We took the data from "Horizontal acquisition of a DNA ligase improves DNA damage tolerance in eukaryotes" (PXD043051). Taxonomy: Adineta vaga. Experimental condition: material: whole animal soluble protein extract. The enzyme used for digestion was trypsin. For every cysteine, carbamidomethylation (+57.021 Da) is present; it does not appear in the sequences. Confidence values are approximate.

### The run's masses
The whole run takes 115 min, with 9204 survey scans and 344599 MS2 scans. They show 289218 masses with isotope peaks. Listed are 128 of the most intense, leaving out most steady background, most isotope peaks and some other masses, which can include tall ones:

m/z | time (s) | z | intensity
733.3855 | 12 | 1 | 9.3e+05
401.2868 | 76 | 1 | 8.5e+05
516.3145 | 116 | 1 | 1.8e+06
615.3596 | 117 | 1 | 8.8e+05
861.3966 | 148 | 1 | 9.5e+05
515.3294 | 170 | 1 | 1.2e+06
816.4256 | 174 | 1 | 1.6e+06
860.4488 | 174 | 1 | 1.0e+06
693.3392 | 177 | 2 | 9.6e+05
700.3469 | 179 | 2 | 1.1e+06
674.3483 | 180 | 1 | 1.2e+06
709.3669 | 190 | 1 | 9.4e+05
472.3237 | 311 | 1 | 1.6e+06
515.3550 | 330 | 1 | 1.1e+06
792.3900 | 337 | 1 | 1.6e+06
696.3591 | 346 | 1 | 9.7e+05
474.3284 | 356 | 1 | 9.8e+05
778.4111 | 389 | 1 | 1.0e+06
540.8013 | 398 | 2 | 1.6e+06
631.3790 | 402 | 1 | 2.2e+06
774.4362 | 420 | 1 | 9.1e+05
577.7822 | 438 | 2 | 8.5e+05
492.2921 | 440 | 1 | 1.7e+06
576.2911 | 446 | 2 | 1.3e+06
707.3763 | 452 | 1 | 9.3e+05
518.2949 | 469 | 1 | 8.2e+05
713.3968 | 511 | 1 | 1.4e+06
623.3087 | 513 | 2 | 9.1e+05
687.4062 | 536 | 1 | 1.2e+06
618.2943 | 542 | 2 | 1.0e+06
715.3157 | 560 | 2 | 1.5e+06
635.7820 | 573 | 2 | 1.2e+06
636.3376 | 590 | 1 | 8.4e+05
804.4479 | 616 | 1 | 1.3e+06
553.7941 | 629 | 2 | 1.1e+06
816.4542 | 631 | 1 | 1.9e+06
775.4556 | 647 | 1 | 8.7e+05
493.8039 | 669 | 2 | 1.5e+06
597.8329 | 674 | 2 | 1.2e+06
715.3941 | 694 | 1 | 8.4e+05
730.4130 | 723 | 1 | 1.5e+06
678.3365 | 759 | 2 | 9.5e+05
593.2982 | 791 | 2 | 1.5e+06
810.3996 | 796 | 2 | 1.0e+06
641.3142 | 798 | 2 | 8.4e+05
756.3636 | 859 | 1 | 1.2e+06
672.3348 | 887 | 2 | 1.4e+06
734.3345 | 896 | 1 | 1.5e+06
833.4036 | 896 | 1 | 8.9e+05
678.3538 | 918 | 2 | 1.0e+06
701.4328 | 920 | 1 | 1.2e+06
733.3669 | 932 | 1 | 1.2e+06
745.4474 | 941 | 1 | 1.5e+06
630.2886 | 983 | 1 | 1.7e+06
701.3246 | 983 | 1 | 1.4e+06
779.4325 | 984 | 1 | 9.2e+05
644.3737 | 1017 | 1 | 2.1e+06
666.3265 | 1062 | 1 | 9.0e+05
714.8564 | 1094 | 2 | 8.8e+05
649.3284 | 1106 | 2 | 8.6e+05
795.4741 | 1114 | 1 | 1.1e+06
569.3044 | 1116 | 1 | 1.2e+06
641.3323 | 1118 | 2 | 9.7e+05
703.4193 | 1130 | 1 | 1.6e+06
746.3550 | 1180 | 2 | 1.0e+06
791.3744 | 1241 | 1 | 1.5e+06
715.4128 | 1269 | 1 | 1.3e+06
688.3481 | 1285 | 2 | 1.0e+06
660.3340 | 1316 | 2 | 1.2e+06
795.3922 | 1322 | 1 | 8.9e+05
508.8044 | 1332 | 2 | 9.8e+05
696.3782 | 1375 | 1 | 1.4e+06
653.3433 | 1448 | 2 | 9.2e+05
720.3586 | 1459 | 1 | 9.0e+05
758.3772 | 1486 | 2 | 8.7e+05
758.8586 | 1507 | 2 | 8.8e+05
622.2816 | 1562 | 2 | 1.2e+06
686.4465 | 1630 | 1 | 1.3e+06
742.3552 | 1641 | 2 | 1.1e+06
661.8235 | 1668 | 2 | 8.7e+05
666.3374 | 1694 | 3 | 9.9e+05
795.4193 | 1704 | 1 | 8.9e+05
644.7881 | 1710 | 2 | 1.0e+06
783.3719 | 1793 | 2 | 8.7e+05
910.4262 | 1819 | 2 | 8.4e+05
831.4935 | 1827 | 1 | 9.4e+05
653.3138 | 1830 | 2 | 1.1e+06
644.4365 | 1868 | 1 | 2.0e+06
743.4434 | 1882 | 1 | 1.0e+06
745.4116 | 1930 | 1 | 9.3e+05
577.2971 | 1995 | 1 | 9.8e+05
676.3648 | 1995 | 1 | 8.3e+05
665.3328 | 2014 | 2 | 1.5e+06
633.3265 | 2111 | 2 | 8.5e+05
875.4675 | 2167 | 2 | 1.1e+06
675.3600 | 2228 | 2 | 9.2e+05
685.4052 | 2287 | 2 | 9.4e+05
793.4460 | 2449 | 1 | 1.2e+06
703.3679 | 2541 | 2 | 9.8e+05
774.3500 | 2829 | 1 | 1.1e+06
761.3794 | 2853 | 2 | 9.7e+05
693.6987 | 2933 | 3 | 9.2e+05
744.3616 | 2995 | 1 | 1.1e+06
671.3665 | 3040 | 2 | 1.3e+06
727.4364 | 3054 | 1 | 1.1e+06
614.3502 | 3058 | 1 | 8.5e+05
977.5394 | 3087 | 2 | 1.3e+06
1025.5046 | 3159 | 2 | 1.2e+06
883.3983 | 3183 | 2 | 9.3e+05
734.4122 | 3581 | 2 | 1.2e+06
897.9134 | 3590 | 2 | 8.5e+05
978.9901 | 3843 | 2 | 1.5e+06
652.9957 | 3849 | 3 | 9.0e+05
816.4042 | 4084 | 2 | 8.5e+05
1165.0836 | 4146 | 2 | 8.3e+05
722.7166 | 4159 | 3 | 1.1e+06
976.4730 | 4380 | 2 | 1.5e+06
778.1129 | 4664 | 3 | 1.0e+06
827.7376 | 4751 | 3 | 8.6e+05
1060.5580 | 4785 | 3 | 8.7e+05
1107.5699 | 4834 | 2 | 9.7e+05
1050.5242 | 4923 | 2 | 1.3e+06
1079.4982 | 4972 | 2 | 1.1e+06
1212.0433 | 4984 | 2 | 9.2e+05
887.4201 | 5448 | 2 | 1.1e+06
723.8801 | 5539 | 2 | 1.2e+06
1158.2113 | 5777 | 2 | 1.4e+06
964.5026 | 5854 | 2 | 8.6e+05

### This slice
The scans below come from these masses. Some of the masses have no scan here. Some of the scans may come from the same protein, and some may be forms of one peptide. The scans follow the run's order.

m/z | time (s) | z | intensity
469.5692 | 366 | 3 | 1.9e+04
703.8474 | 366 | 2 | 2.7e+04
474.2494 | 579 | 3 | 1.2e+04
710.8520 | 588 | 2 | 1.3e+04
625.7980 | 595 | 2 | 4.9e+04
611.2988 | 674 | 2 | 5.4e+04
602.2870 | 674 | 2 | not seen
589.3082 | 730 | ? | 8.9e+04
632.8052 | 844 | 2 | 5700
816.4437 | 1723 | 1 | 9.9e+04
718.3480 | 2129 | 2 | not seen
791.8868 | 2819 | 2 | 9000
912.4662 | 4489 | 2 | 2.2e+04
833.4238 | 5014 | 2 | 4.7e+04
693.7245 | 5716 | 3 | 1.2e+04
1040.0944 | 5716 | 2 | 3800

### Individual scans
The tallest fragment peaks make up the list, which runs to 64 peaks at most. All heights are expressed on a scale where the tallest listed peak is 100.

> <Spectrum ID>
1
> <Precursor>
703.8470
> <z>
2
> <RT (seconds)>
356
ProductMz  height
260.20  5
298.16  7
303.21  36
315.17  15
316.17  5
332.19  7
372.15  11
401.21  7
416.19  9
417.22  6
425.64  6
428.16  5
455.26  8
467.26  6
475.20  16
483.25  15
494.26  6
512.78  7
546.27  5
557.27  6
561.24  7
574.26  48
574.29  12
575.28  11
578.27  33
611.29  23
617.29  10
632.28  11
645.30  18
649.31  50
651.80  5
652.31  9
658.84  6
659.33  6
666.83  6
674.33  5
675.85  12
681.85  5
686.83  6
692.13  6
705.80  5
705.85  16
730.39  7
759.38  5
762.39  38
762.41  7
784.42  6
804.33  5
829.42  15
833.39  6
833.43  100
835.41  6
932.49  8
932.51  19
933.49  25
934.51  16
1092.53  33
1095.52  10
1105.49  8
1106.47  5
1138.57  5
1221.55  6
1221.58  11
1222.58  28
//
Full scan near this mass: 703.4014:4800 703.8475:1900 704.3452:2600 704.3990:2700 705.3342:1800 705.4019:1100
Peptide call: GKECVAIACDKR
Chance of being right: 99%
Identified fragments:
| m/z | ion |
|---|---|
| 833.43 | y7+ |
| 649.31 | y5+ |
| 574.26 | b5+ |
| 762.39 | y6+ |
| 303.21 | y2+ |
| 1092.53 | y9+ |
| 578.27 | y4+ |
| 611.29 | y10++ |
| 932.51 | y8+ |
| 645.30 | b6+ |
| 475.20 | b4+ |
| 829.42 | b8+ |
| 315.17 | b3+ |
| 632.28 | y5-NH3+ |
| 1221.58 | y10+ |
| 416.19 | internal AIAC |
| 561.24 | y4-NH3+ |
| 401.21 | y3-NH3+ |
| 666.83 | y11-NH3++ |
| 417.22 | y7++ |
| 546.27 | a5+ |

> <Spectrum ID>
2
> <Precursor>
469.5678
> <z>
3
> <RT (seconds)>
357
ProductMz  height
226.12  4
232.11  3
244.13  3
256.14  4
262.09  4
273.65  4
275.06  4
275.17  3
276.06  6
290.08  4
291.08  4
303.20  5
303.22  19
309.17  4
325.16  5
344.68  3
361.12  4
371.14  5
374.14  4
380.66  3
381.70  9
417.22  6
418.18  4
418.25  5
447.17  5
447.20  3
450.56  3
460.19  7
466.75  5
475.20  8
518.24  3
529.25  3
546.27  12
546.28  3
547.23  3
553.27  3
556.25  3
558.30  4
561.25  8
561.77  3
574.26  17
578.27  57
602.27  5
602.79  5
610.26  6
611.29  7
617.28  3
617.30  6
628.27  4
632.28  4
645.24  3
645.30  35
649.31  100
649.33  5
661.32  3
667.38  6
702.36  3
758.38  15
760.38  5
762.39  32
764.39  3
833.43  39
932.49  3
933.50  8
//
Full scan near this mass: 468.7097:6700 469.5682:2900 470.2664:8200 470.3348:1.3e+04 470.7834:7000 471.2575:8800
Same neutral mass as scan 1, at another charge and at about the same time. Shared peaks include scan 1's y2+, y4+, y5+, y6+, y7+, y7++, y8+ and y10++.
Peptide call: GKECVAIACDKR
Chance of being right: 99%
Identified fragments:
| m/z | ion |
|---|---|
| 649.31 | y5+ |
| 578.27 | y4+ |
| 833.43 | y7+ |
| 645.30 | b6+ |
| 762.39 | y6+ |
| 303.22 | y2+ |
| 574.26 | b5+ |
| 758.38 | b7+ |
| 546.27 | a5+ |
| 381.70 | y6++ |
| 561.25 | y4-NH3+ |
| 475.20 | b4+ |
| 611.29 | y10++ |
| 617.30 | a6+ |
| 417.22 | y7++ |
| 466.75 | y8++ |
| 418.25 | y3+ |
| 325.16 | y5++ |
| 632.28 | y5-NH3+ |
| 628.27 | b6-NH3+ |
| 262.09 | internal EC-CO |
| 290.08 | internal EC |
| 932.49 | y8+ |
| 556.25 | b5-H2O+ |
| 244.13 | internal DK |
| 447.20 | a4+ |

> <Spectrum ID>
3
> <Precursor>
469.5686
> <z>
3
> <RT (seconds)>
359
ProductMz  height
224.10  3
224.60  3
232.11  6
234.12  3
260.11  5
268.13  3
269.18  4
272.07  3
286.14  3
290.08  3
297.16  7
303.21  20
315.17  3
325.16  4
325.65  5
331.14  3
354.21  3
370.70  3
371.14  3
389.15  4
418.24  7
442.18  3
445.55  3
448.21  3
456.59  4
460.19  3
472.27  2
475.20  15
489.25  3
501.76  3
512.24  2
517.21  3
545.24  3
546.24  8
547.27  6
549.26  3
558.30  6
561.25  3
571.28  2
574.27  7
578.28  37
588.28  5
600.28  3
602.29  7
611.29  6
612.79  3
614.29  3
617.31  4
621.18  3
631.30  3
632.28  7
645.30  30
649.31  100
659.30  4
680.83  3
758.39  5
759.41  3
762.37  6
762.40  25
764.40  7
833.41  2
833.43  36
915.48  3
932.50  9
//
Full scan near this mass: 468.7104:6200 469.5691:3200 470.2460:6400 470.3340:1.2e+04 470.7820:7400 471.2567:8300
Same precursor as scan 2 and at about the same time. Recurring here: that scan's y3+, y4+, y5+, y5++, y6+, y7+, y8+ and y10++.
Peptide call: GKECVAIACDKR
Chance of being right: 99%
Identified fragments:
| m/z | ion |
|---|---|
| 649.31 | y5+ |
| 578.28 | y4+ |
| 833.43 | y7+ |
| 645.30 | b6+ |
| 762.40 | y6+ |
| 303.21 | y2+ |
| 475.20 | b4+ |
| 932.50 | y8+ |
| 418.24 | y3+ |
| 574.27 | b5+ |
| 297.16 | b3-H2O+ |
| 632.28 | y5-NH3+ |
| 602.29 | y10-H2O++ |
| 232.11 | internal CV-CO |
| 611.29 | y10++ |
| 758.39 | b7+ |
| 260.11 | internal CV |
| 389.15 | internal ECV |
| 617.31 | a6+ |
| 325.16 | y5++ |
| 460.19 | internal ECVA |
| 370.70 | b7-H2O++ |
| 315.17 | b3+ |
| 561.25 | y4-NH3+ |
| 290.08 | internal EC |
| 631.30 | y5-H2O+ |
| 331.14 | internal CVA |
| 915.48 | y8-NH3+ |
| 371.14 | internal ECV-H2O |

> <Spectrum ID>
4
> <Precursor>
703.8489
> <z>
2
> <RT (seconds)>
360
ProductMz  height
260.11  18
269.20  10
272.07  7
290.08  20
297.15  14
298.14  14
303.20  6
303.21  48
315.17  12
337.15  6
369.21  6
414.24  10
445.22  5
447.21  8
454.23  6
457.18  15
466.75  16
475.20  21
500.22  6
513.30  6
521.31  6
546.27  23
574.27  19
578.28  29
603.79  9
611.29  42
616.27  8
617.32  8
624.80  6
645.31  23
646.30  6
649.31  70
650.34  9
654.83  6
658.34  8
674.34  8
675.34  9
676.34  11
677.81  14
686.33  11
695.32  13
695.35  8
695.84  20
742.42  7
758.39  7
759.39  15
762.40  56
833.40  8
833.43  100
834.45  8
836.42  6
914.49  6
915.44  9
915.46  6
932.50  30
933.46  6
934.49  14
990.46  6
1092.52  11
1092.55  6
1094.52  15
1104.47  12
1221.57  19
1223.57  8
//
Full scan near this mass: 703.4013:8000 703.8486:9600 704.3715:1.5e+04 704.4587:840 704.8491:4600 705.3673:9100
Same neutral mass as scan 3, in a different charge state and at about the same time. Recurring here: that scan's b7+, y2+, y4+, y5+, y6+, y7+, y8+ and y10++.
Peptide call: GKECVAIACDKR
Chance of being right: 99%
Identified fragments:
| m/z | ion |
|---|---|
| 833.43 | y7+ |
| 649.31 | y5+ |
| 762.40 | y6+ |
| 303.21 | y2+ |
| 611.29 | y10++ |
| 932.50 | y8+ |
| 578.28 | y4+ |
| 546.27 | a5+ |
| 645.31 | b6+ |
| 475.20 | b4+ |
| 290.08 | internal EC |
| 1221.57 | y10+ |
| 574.27 | b5+ |
| 260.11 | internal CV |
| 466.75 | y8++ |
| 457.18 | b4-H2O+ |
| 297.15 | b3-H2O+ |
| 298.14 | b3-NH3+ |
| 695.32 | p-NH3++ |
| 315.17 | b3+ |
| 1104.47 | b10+ |
| 1092.52 | y9+ |
| 675.34 | y11++ |
| 272.07 | internal EC-H2O |
| 758.39 | b7+ |
| 914.49 | y8-H2O+ |
| 915.46 | y8-NH3+ |

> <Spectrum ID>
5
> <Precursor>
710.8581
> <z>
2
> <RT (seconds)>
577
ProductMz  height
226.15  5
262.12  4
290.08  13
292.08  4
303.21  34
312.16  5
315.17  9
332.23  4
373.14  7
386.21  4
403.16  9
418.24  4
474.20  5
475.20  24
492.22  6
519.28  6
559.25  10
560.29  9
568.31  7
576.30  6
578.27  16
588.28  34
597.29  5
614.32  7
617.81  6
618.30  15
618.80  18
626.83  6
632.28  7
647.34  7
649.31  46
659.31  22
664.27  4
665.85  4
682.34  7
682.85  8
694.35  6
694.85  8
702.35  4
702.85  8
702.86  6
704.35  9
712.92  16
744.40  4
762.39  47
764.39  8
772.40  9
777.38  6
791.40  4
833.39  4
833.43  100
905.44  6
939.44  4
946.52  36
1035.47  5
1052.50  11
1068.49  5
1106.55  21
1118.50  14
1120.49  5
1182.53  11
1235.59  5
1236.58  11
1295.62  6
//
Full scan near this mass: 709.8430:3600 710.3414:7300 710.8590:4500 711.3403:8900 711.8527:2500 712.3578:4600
Peptide call: GKECIAIACDKR
Chance of being right: 99%
Identified fragments:
| m/z | ion |
|---|---|
| 833.43 | y7+ |
| 762.39 | y6+ |
| 649.31 | y5+ |
| 946.52 | y8+ |
| 588.28 | b5+ |
| 303.21 | y2+ |
| 475.20 | b4+ |
| 659.31 | b6+ |
| 1106.55 | y9+ |
| 618.80 | y10++ isotope |
| 578.27 | y4+ |
| 618.30 | y10++ |
| 1118.50 | b10+ |
| 290.08 | internal EC |
| 560.29 | a5+ |
| 315.17 | b3+ |
| 772.40 | b7+ |
| 403.16 | internal ECI |
| 682.85 | y11++ isotope |
| 682.34 | y11++ |
| 632.28 | y5-NH3+ |
| 474.20 | internal ECIA |
| 1235.59 | y10+ |
| 702.35 | p-NH3++ |
| 418.24 | y3+ |

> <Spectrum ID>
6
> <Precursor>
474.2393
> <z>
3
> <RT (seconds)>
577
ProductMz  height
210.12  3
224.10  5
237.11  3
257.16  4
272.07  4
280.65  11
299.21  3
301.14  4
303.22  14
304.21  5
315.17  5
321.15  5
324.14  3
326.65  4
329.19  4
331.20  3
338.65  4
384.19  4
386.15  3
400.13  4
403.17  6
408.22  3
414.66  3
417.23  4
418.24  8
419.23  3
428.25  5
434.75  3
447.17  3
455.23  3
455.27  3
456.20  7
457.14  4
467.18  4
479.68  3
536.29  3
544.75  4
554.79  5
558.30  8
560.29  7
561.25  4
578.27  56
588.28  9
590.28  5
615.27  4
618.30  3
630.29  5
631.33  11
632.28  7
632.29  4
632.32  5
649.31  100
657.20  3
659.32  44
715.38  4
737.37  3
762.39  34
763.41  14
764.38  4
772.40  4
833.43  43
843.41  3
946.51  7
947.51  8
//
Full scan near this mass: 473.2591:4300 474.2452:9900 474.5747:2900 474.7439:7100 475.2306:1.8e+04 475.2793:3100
Same neutral mass as scan 5, at another charge and at about the same time. The peaks in common include scan 5's y2+, y3+, y4+, y5+, y6+, y7+, y8+ and y10++.
Peptide call: GKECIAIACDKR
Chance of being right: 99%
Identified fragments:
| m/z | ion |
|---|---|
| 649.31 | y5+ |
| 578.27 | y4+ |
| 659.32 | b6+ |
| 833.43 | y7+ |
| 762.39 | y6+ |
| 303.22 | y2+ |
| 631.33 | a6+ |
| 588.28 | b5+ |
| 947.51 | y8+ isotope |
| 418.24 | y3+ |
| 946.51 | y8+ |
| 632.28 | y5-NH3+ |
| 560.29 | a5+ |
| 403.17 | internal ECI |
| 315.17 | b3+ |
| 321.15 | b6-H2O++ |
| 561.25 | y4-NH3+ |
| 772.40 | b7+ |
| 408.22 | y7-H2O++ |
| 618.30 | y10++ |

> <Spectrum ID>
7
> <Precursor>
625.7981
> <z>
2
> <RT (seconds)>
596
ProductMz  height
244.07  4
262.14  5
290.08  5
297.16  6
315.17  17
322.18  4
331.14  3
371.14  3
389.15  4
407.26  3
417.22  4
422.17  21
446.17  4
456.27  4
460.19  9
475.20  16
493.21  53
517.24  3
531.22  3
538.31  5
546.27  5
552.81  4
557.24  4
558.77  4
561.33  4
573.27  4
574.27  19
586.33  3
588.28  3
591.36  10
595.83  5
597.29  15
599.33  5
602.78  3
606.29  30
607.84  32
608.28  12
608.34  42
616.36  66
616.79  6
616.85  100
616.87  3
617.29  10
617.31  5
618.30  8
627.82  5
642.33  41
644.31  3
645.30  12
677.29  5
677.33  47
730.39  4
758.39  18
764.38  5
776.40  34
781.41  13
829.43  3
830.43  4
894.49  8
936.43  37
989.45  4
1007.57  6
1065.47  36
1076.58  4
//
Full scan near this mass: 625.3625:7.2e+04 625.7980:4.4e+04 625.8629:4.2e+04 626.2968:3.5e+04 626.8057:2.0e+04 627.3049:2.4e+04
Relative to scan 1, this peptide measures about 156.10 Da lighter. The peaks in common include scan 1's b3+, b4+, b5+, b6+ and b8+. Shifted by that mass: scan 1's y4+ to 422.17 (y3+ here), y5+ to 493.21 (y4+ here), y6+ to 606.29 (y5+ here), y7+ to 677.33 (y6+ here), y8+ to 776.40 (y7+ here).
Peptide call: GKECVAIACDK
Chance of being right: 99%
Identified fragments:
| m/z | ion |
|---|---|
| 493.21 | y4+ |
| 677.33 | y6+ |
| 936.43 | y8+ |
| 1065.47 | y9+ |
| 776.40 | y7+ |
| 606.29 | y5+ |
| 422.17 | y3+ |
| 574.27 | b5+ |
| 758.39 | b7+ |
| 315.17 | b3+ |
| 475.20 | b4+ |
| 597.29 | y10++ |
| 645.30 | b6+ |
| 617.29 | p-NH3++ |
| 460.19 | internal ECVA |
| 616.79 | p-H2O++ |
| 297.16 | b3-H2O+ |
| 546.27 | a5+ |
| 262.14 | y2+ |
| 290.08 | internal EC |
| 617.31 | a6+ |
| 557.24 | b5-NH3+ |
| 989.45 | b9+ |
| 389.15 | internal ECV |
| 730.39 | a7+ |
| 331.14 | internal CVA |
| 588.28 | y5-H2O+ |
| 829.43 | b8+ |
| 371.14 | internal ECV-H2O |

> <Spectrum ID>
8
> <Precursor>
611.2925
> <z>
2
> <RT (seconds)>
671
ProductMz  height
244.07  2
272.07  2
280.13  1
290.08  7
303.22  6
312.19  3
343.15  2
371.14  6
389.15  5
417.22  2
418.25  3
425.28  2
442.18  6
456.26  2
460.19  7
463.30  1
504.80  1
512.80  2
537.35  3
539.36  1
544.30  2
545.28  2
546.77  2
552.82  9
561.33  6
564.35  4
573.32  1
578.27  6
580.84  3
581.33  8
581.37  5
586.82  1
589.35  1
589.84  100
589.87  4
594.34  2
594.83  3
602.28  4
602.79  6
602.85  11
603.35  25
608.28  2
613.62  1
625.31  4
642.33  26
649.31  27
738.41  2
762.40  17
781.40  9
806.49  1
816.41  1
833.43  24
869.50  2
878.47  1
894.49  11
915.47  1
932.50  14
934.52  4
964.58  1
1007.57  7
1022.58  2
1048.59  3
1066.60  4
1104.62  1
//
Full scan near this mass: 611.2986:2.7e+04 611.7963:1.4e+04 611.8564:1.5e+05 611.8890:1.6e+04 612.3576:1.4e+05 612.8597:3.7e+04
Against scan 1, the neutral mass is about 185.11 Da lighter. The peaks in common include that scan's y2+, y4+, y5+, y6+, y7+, y7++ and y8+. Moved by the same mass: that scan's b4+ to 290.08 (b2+ here), b5+ to 389.15 (b3+ here), b6+ to 460.19 (b4+ here).
Peptide call: ECVAIACDKR
Chance of being right: 99%
Identified fragments:
| m/z | ion |
|---|---|
| 649.31 | y5+ |
| 833.43 | y7+ |
| 762.40 | y6+ |
| 932.50 | y8+ |
| 460.19 | b4+ |
| 290.08 | b2+ |
| 442.18 | b4-H2O+ |
| 303.22 | y2+ |
| 371.14 | b3-H2O+ |
| 602.79 | p-NH3++ |
| 578.27 | y4+ |
| 389.15 | b3+ |
| 602.28 | p-H2O++ |
| 418.25 | y3+ |
| 546.77 | y9++ |
| 272.07 | b2-H2O+ |
| 417.22 | y7++ |
| 816.41 | y7-NH3+ |
| 915.47 | y8-NH3+ |

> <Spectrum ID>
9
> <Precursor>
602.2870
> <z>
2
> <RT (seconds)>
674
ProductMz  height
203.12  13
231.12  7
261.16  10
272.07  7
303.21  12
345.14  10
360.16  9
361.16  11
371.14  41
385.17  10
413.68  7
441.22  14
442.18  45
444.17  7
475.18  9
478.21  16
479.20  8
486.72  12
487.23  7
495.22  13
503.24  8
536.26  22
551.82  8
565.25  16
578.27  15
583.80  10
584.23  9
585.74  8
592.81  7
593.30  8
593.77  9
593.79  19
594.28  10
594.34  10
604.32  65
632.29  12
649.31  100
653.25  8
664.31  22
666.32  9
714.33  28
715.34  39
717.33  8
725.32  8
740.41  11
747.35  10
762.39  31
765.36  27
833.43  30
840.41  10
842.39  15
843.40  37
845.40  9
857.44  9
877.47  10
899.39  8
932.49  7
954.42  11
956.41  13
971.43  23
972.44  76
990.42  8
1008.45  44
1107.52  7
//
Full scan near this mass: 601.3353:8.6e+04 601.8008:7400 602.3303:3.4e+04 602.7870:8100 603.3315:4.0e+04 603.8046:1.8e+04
Relative to scan 8, the neutral mass is about 18.01 Da lighter. Shared peaks include scan 8's y2+, y4+, y5+, y6+, y7+ and y8+. Shifted by that mass: scan 8's b2+ to 272.07, b3+ to 371.14, b4+ to 442.18.
Peptide call: [-18.0106]-ECVAIACDKR
Chance of being right: 90%
Identified fragments:
| m/z | ion |
|---|---|
| 649.31 | y5+ |
| 442.18 | b4+ |
| 371.14 | b3+ |
| 762.39 | y6+ |
| 833.43 | y7+ |
| 578.27 | y4+ |
| 303.21 | y2+ |
| 632.29 | y5-NH3+ |
| 594.28 | p-NH3++ isotope |
| 593.77 | p-NH3++ |
| 272.07 | b2+ |
| 932.49 | y8+ |

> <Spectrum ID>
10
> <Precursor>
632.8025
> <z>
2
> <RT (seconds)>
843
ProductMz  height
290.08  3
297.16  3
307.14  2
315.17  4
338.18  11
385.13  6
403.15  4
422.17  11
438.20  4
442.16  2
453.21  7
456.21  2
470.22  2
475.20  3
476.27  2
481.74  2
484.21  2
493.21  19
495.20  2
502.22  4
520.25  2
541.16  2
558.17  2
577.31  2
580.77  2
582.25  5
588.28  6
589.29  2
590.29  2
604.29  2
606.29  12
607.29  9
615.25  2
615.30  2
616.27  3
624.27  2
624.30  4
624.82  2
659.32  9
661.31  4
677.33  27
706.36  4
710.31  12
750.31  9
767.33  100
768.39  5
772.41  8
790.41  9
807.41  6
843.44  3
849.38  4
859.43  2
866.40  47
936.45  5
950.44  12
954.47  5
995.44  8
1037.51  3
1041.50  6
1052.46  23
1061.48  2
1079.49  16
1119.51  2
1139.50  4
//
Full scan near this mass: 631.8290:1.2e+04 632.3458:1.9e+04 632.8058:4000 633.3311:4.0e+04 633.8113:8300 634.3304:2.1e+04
Relative to scan 6, this peptide measures about 156.11 Da lighter. The peaks in common include scan 6's b3+, b5+, b6+ and b7+. Moved by the same mass: scan 6's y4+ to 422.17 (y3+ here), y5+ to 493.21 (y4+ here), y6+ to 606.29 (y5+ here), y7+ to 677.33 (y6+ here), y8+ to 790.41 (y7+ here).
Peptide call: GKECIAIACDK
Chance of being right: 99%
Identified fragments:
| m/z | ion |
|---|---|
| 677.33 | y6+ |
| 493.21 | y4+ |
| 1079.49 | y9+ |
| 950.44 | y8+ |
| 606.29 | y5+ |
| 422.17 | y3+ |
| 659.32 | b6+ |
| 790.41 | y7+ |
| 772.41 | b7+ |
| 588.28 | b5+ |
| 315.17 | b3+ |
| 624.30 | p-NH3++ |
| 843.44 | b8+ |
| 297.16 | b3-H2O+ |
| 475.20 | b4+ |
| 1061.48 | y9-H2O+ |
| 604.29 | y10++ |

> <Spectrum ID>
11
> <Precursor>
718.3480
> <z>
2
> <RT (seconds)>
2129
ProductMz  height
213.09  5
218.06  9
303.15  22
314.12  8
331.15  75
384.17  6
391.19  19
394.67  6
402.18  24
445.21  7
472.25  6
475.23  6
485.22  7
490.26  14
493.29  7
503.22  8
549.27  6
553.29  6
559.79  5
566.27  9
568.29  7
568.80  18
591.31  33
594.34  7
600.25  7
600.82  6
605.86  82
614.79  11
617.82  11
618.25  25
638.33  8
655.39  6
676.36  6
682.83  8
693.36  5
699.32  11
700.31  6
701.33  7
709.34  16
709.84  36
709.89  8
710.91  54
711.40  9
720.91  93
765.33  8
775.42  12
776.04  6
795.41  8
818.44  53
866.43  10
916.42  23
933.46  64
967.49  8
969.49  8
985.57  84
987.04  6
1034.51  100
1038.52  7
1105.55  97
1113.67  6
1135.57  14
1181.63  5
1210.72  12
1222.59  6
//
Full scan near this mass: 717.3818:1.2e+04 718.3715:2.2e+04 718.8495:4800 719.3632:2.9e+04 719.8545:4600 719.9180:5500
Peptide call: CGLATDVQTVSER
Chance of being right: 99%
Identified fragments:
| m/z | ion |
|---|---|
| 1034.51 | y9+ |
| 1105.55 | y10+ |
| 331.15 | b3+ |
| 933.46 | y8+ |
| 818.44 | y7+ |
| 709.84 | p-NH3++ |
| 591.31 | y5+ |
| 618.25 | b6+ |
| 402.18 | b4+ |
| 916.42 | y8-NH3+ |
| 303.15 | a3+ |
| 391.19 | y3+ |
| 709.34 | p-H2O++ |
| 490.26 | y4+ |
| 699.32 | b7-H2O+ |
| 218.06 | b2+ |
| 638.33 | y12++ |
| 503.22 | b5+ |
| 485.22 | b5-H2O+ |
| 600.25 | b6-H2O+ |
| 384.17 | b4-H2O+ |
| 472.25 | y4-H2O+ |
| 600.82 | y11-H2O++ |
| 475.23 | a5+ |

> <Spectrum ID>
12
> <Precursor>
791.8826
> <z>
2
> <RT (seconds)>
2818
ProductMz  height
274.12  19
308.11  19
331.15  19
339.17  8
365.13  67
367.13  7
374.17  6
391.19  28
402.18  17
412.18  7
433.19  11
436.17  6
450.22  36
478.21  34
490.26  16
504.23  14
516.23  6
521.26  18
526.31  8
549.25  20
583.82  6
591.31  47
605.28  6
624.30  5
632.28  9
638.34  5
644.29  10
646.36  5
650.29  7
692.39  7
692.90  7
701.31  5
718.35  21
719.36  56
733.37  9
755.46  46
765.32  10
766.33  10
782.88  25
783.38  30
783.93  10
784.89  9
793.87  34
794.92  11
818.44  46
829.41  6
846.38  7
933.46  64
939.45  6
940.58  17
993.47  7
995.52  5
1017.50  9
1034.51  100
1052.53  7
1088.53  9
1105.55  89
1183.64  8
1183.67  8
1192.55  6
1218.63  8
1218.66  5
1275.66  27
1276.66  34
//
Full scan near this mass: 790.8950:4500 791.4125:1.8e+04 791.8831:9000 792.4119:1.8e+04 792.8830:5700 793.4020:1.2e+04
Relative to scan 11, the neutral mass is about 147.07 Da heavier. The peaks in common include that scan's y3+, y4+, y5+, y7+, y8+, y9+, y10+ and y12++. Moved by the same mass: that scan's b2+ to 365.13 (b3+ here), b3+ to 478.21 (b4+ here), b4+ to 549.25 (b5+ here), b5+ to 650.29 (b6+ here), b6+ to 765.32 (b7+ here).
Peptide call: FCGLATDVQTVSER
Chance of being right: 99%
Identified fragments:
| m/z | ion |
|---|---|
| 1034.51 | y9+ |
| 1105.55 | y10+ |
| 365.13 | b3+ |
| 933.46 | y8+ |
| 719.36 | y6+ |
| 591.31 | y5+ |
| 818.44 | y7+ |
| 450.22 | a4+ |
| 478.21 | b4+ |
| 1276.66 | y12+ isotope |
| 783.38 | p-NH3++ |
| 391.19 | y3+ |
| 1275.66 | y12+ |
| 782.88 | p-H2O++ |
| 718.35 | y13++ |
| 549.25 | b5+ |
| 331.15 | internal CGL |
| 308.11 | b2+ |
| 521.26 | a5+ |
| 402.18 | internal CGLA |
| 490.26 | y4+ |
| 765.32 | b7+ |
| 1088.53 | y10-NH3+ |
| 1017.50 | y9-NH3+ |
| 632.28 | b6-H2O+ |
| 1218.63 | y11+ |
| 846.38 | b8-H2O+ |
| 650.29 | b6+ |
| 374.17 | y3-NH3+ |
| 1192.55 | b11+ |
| 638.34 | y12++ |

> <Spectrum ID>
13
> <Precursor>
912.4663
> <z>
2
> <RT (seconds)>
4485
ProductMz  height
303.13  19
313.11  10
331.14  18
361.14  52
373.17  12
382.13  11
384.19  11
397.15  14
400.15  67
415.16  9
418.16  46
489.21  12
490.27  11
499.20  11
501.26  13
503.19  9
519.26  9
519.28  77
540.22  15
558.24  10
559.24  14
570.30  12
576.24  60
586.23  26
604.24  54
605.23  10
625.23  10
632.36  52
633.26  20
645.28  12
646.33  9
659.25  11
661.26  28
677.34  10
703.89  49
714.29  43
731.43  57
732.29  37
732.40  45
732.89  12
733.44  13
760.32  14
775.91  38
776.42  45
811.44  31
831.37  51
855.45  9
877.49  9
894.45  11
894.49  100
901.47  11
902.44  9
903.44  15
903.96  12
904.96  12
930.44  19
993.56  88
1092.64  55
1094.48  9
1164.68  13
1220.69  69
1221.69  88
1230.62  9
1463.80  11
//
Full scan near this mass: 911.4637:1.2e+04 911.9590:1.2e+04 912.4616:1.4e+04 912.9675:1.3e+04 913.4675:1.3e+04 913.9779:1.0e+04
Peptide call: DSASGWGAVVYVIEKDK
Chance of being right: 99%
Identified fragments:
| m/z | ion |
|---|---|
| 894.49 | y7+ |
| 1221.69 | y11+ isotope |
| 993.56 | y8+ |
| 519.28 | y4+ |
| 1220.69 | y11+ |
| 400.15 | b5-H2O+ |
| 576.24 | a6+ |
| 731.43 | y6+ |
| 1092.64 | y9+ |
| 604.24 | b6+ |
| 361.14 | b4+ |
| 632.36 | y5+ |
| 831.37 | b9+ |
| 703.89 | y12++ |
| 418.16 | b5+ |
| 732.40 | y13++ |
| 776.42 | y14++ isotope |
| 714.29 | b8-H2O+ |
| 775.91 | y14++ |
| 732.29 | b8+ |
| 811.44 | y15++ |
| 661.26 | b7+ |
| 586.23 | b6-H2O+ |
| 633.26 | a7+ |
| 930.44 | b10+ |
| 331.14 | internal SGW |
| 501.26 | y4-H2O+ |
| 373.17 | internal EKD |
| 903.96 | p-NH3++ |
| 1463.80 | y13+ |
| 902.44 | a10+ |

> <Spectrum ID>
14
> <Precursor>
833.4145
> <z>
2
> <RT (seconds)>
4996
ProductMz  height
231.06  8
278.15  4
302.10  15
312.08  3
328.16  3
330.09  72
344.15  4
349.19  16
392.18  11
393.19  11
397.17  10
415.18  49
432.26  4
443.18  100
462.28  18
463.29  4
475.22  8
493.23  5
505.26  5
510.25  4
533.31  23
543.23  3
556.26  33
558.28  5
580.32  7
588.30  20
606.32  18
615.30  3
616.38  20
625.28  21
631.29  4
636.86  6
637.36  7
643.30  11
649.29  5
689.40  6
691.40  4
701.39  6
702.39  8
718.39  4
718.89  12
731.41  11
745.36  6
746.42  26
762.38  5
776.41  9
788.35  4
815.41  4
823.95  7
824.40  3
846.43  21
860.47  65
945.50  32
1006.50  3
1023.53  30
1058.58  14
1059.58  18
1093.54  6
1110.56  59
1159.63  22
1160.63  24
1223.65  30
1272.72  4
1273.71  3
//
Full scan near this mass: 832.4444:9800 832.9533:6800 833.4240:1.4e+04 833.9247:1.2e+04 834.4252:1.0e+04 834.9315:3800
Peptide call: [+42.0106]-GDDILSYNGGVALAMK
Chance of being right: 99%
Identified fragments:
| m/z | ion |
|---|---|
| 443.18 | b4+ |
| 330.09 | b3+ |
| 860.47 | y9+ |
| 1110.56 | y11+ |
| 415.18 | a4+ |
| 556.26 | b5+ |
| 1023.53 | y10+ |
| 1223.65 | y12+ |
| 746.42 | y8+ |
| 533.31 | y5+ |
| 625.28 | b6-H2O+ |
| 462.28 | y4+ |
| 349.19 | y3+ |
| 302.10 | a3+ |
| 643.30 | b6+ |
| 231.06 | internal DD |
| 689.40 | y7+ |
| 1093.54 | y11-NH3+ |
| 788.35 | b7-H2O+ |
| 344.15 | internal DDI |
| 278.15 | y2+ |
| 1006.50 | y10-NH3+ |
| 615.30 | a6+ |
| 312.08 | b3-H2O+ |
| 328.16 | internal NGGV |
| 824.40 | p-H2O++ |

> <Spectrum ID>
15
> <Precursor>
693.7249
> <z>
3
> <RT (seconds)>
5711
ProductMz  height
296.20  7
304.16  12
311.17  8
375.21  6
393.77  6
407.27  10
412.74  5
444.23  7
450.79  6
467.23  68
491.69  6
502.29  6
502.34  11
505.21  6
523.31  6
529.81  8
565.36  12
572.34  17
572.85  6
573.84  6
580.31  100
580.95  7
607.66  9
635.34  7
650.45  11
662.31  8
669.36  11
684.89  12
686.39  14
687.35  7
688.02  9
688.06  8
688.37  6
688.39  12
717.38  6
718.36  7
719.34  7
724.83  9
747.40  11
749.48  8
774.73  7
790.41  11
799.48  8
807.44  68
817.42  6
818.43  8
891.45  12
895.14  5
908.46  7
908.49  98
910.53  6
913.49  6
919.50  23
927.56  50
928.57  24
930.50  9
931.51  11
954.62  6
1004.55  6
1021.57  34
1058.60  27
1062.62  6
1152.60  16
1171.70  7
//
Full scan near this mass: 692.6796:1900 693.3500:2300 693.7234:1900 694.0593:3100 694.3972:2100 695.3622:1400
Peptide call: LKPVVLYNMLTNLLYER
Chance of being right: 99%
Identified fragments:
| m/z | ion |
|---|---|
| 580.31 | y4+ |
| 908.49 | y7+ |
| 807.44 | y6+ |
| 467.23 | y3+ |
| 927.56 | b8+ |
| 1021.57 | y8+ |
| 1058.60 | b9+ |
| 919.50 | y15++ |
| 572.34 | internal PVVLY |
| 1152.60 | y9+ |
| 686.39 | internal PVVLYN |
| 304.16 | y2+ |
| 684.89 | b12-H2O++ |
| 688.39 | p-NH3+++ isotope |
| 891.45 | y7-NH3+ |
| 650.45 | b6+ |
| 790.41 | y6-NH3+ |
| 407.27 | b7++ |
| 529.81 | b9++ |
| 688.06 | p-NH3+++ |
| 1171.70 | b10+ |
| 910.53 | b8-NH3+ |
| 502.29 | y8-H2O++ |
| 1004.55 | y8-NH3+ |

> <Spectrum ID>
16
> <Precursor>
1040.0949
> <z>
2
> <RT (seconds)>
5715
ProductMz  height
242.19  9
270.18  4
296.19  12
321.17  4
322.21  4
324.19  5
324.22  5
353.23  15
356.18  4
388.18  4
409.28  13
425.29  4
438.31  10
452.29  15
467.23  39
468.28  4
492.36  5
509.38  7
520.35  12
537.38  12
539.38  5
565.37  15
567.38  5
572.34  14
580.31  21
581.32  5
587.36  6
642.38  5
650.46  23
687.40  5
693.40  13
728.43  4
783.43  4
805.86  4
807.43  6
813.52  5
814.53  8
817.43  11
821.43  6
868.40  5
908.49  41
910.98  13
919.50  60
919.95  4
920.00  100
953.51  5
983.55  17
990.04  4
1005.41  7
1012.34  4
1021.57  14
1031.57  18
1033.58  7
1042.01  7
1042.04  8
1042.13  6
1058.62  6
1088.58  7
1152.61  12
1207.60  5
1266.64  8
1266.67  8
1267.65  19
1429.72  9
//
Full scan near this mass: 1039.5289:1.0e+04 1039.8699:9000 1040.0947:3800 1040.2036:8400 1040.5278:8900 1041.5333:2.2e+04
Same neutral mass as scan 15, in a different charge state and at about the same time. Shared peaks include scan 15's b9+, y3+, y4+, y6+, y7+, y8+, y9+ and y15++.
Peptide call: LKPVVLYNMLTNLLYER
Chance of being right: 99%
Identified fragments:
| m/z | ion |
|---|---|
| 920.00 | y15++ isotope |
| 919.50 | y15++ |
| 908.49 | y7+ |
| 467.23 | y3+ |
| 650.46 | b6+ |
| 580.31 | y4+ |
| 1031.57 | p-NH3++ |
| 983.55 | y16++ |
| 1021.57 | y8+ |
| 409.28 | internal PVVL |
| 693.40 | y5+ |
| 910.98 | y15-NH3++ |
| 520.35 | b5-NH3+ |
| 1152.61 | y9+ |
| 537.38 | b5+ |
| 438.31 | b4+ |
| 242.19 | b2+ |
| 1429.72 | y11+ |
| 1266.64 | y10+ |
| 509.38 | a5+ |
| 821.43 | y13++ |
| 807.43 | y6+ |
| 1058.62 | b9+ |
| 813.52 | b7+ |
| 322.21 | b3-NH3+ |

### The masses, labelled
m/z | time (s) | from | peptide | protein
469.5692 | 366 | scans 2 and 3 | GKECVAIACDKR | Proteasome subunit beta (A0A814TM60)
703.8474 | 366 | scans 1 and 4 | GKECVAIACDKR | Proteasome subunit beta (A0A814TM60)
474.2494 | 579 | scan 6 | GKECIAIACDKR | a variant or close relative of Proteasome subunit beta (A0A814TM60)
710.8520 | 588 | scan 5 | GKECIAIACDKR | a variant or close relative of Proteasome subunit beta (A0A814TM60)
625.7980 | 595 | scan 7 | GKECVAIACDK | Proteasome subunit beta (A0A814TM60)
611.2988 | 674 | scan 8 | ECVAIACDKR | Proteasome subunit beta (A0A814TM60)
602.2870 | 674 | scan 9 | [-18.0106]-ECVAIACDKR | Proteasome subunit beta (A0A814TM60)
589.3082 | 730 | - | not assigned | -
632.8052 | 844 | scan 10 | GKECIAIACDK | a variant or close relative of Proteasome subunit beta (A0A814TM60)
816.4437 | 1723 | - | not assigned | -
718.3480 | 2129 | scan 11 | CGLATDVQTVSER | Proteasome subunit beta (A0A814TM60)
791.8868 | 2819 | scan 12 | FCGLATDVQTVSER | Proteasome subunit beta (A0A814TM60)
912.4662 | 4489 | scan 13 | DSASGWGAVVYVIEKDK | Proteasome subunit beta (A0A814TM60)
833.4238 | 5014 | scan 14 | [+42.0106]-GDDILSYNGGVALAMK | Proteasome subunit beta (A0A814TM60)
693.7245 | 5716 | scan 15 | LKPVVLYNMLTNLLYER | Proteasome subunit beta (A0A814TM60)
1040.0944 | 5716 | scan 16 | LKPVVLYNMLTNLLYER | Proteasome subunit beta (A0A814TM60)

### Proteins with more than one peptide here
- Scans 1, 2, 3, 4, 5, 6, 7, 8, 9, 10, 11, 12, 13, 14, 15 and 16: 10 peptides of Proteasome subunit beta (EDS130_LOCUS18324, A0A814TM60, Adineta ricciae) or of its close relatives.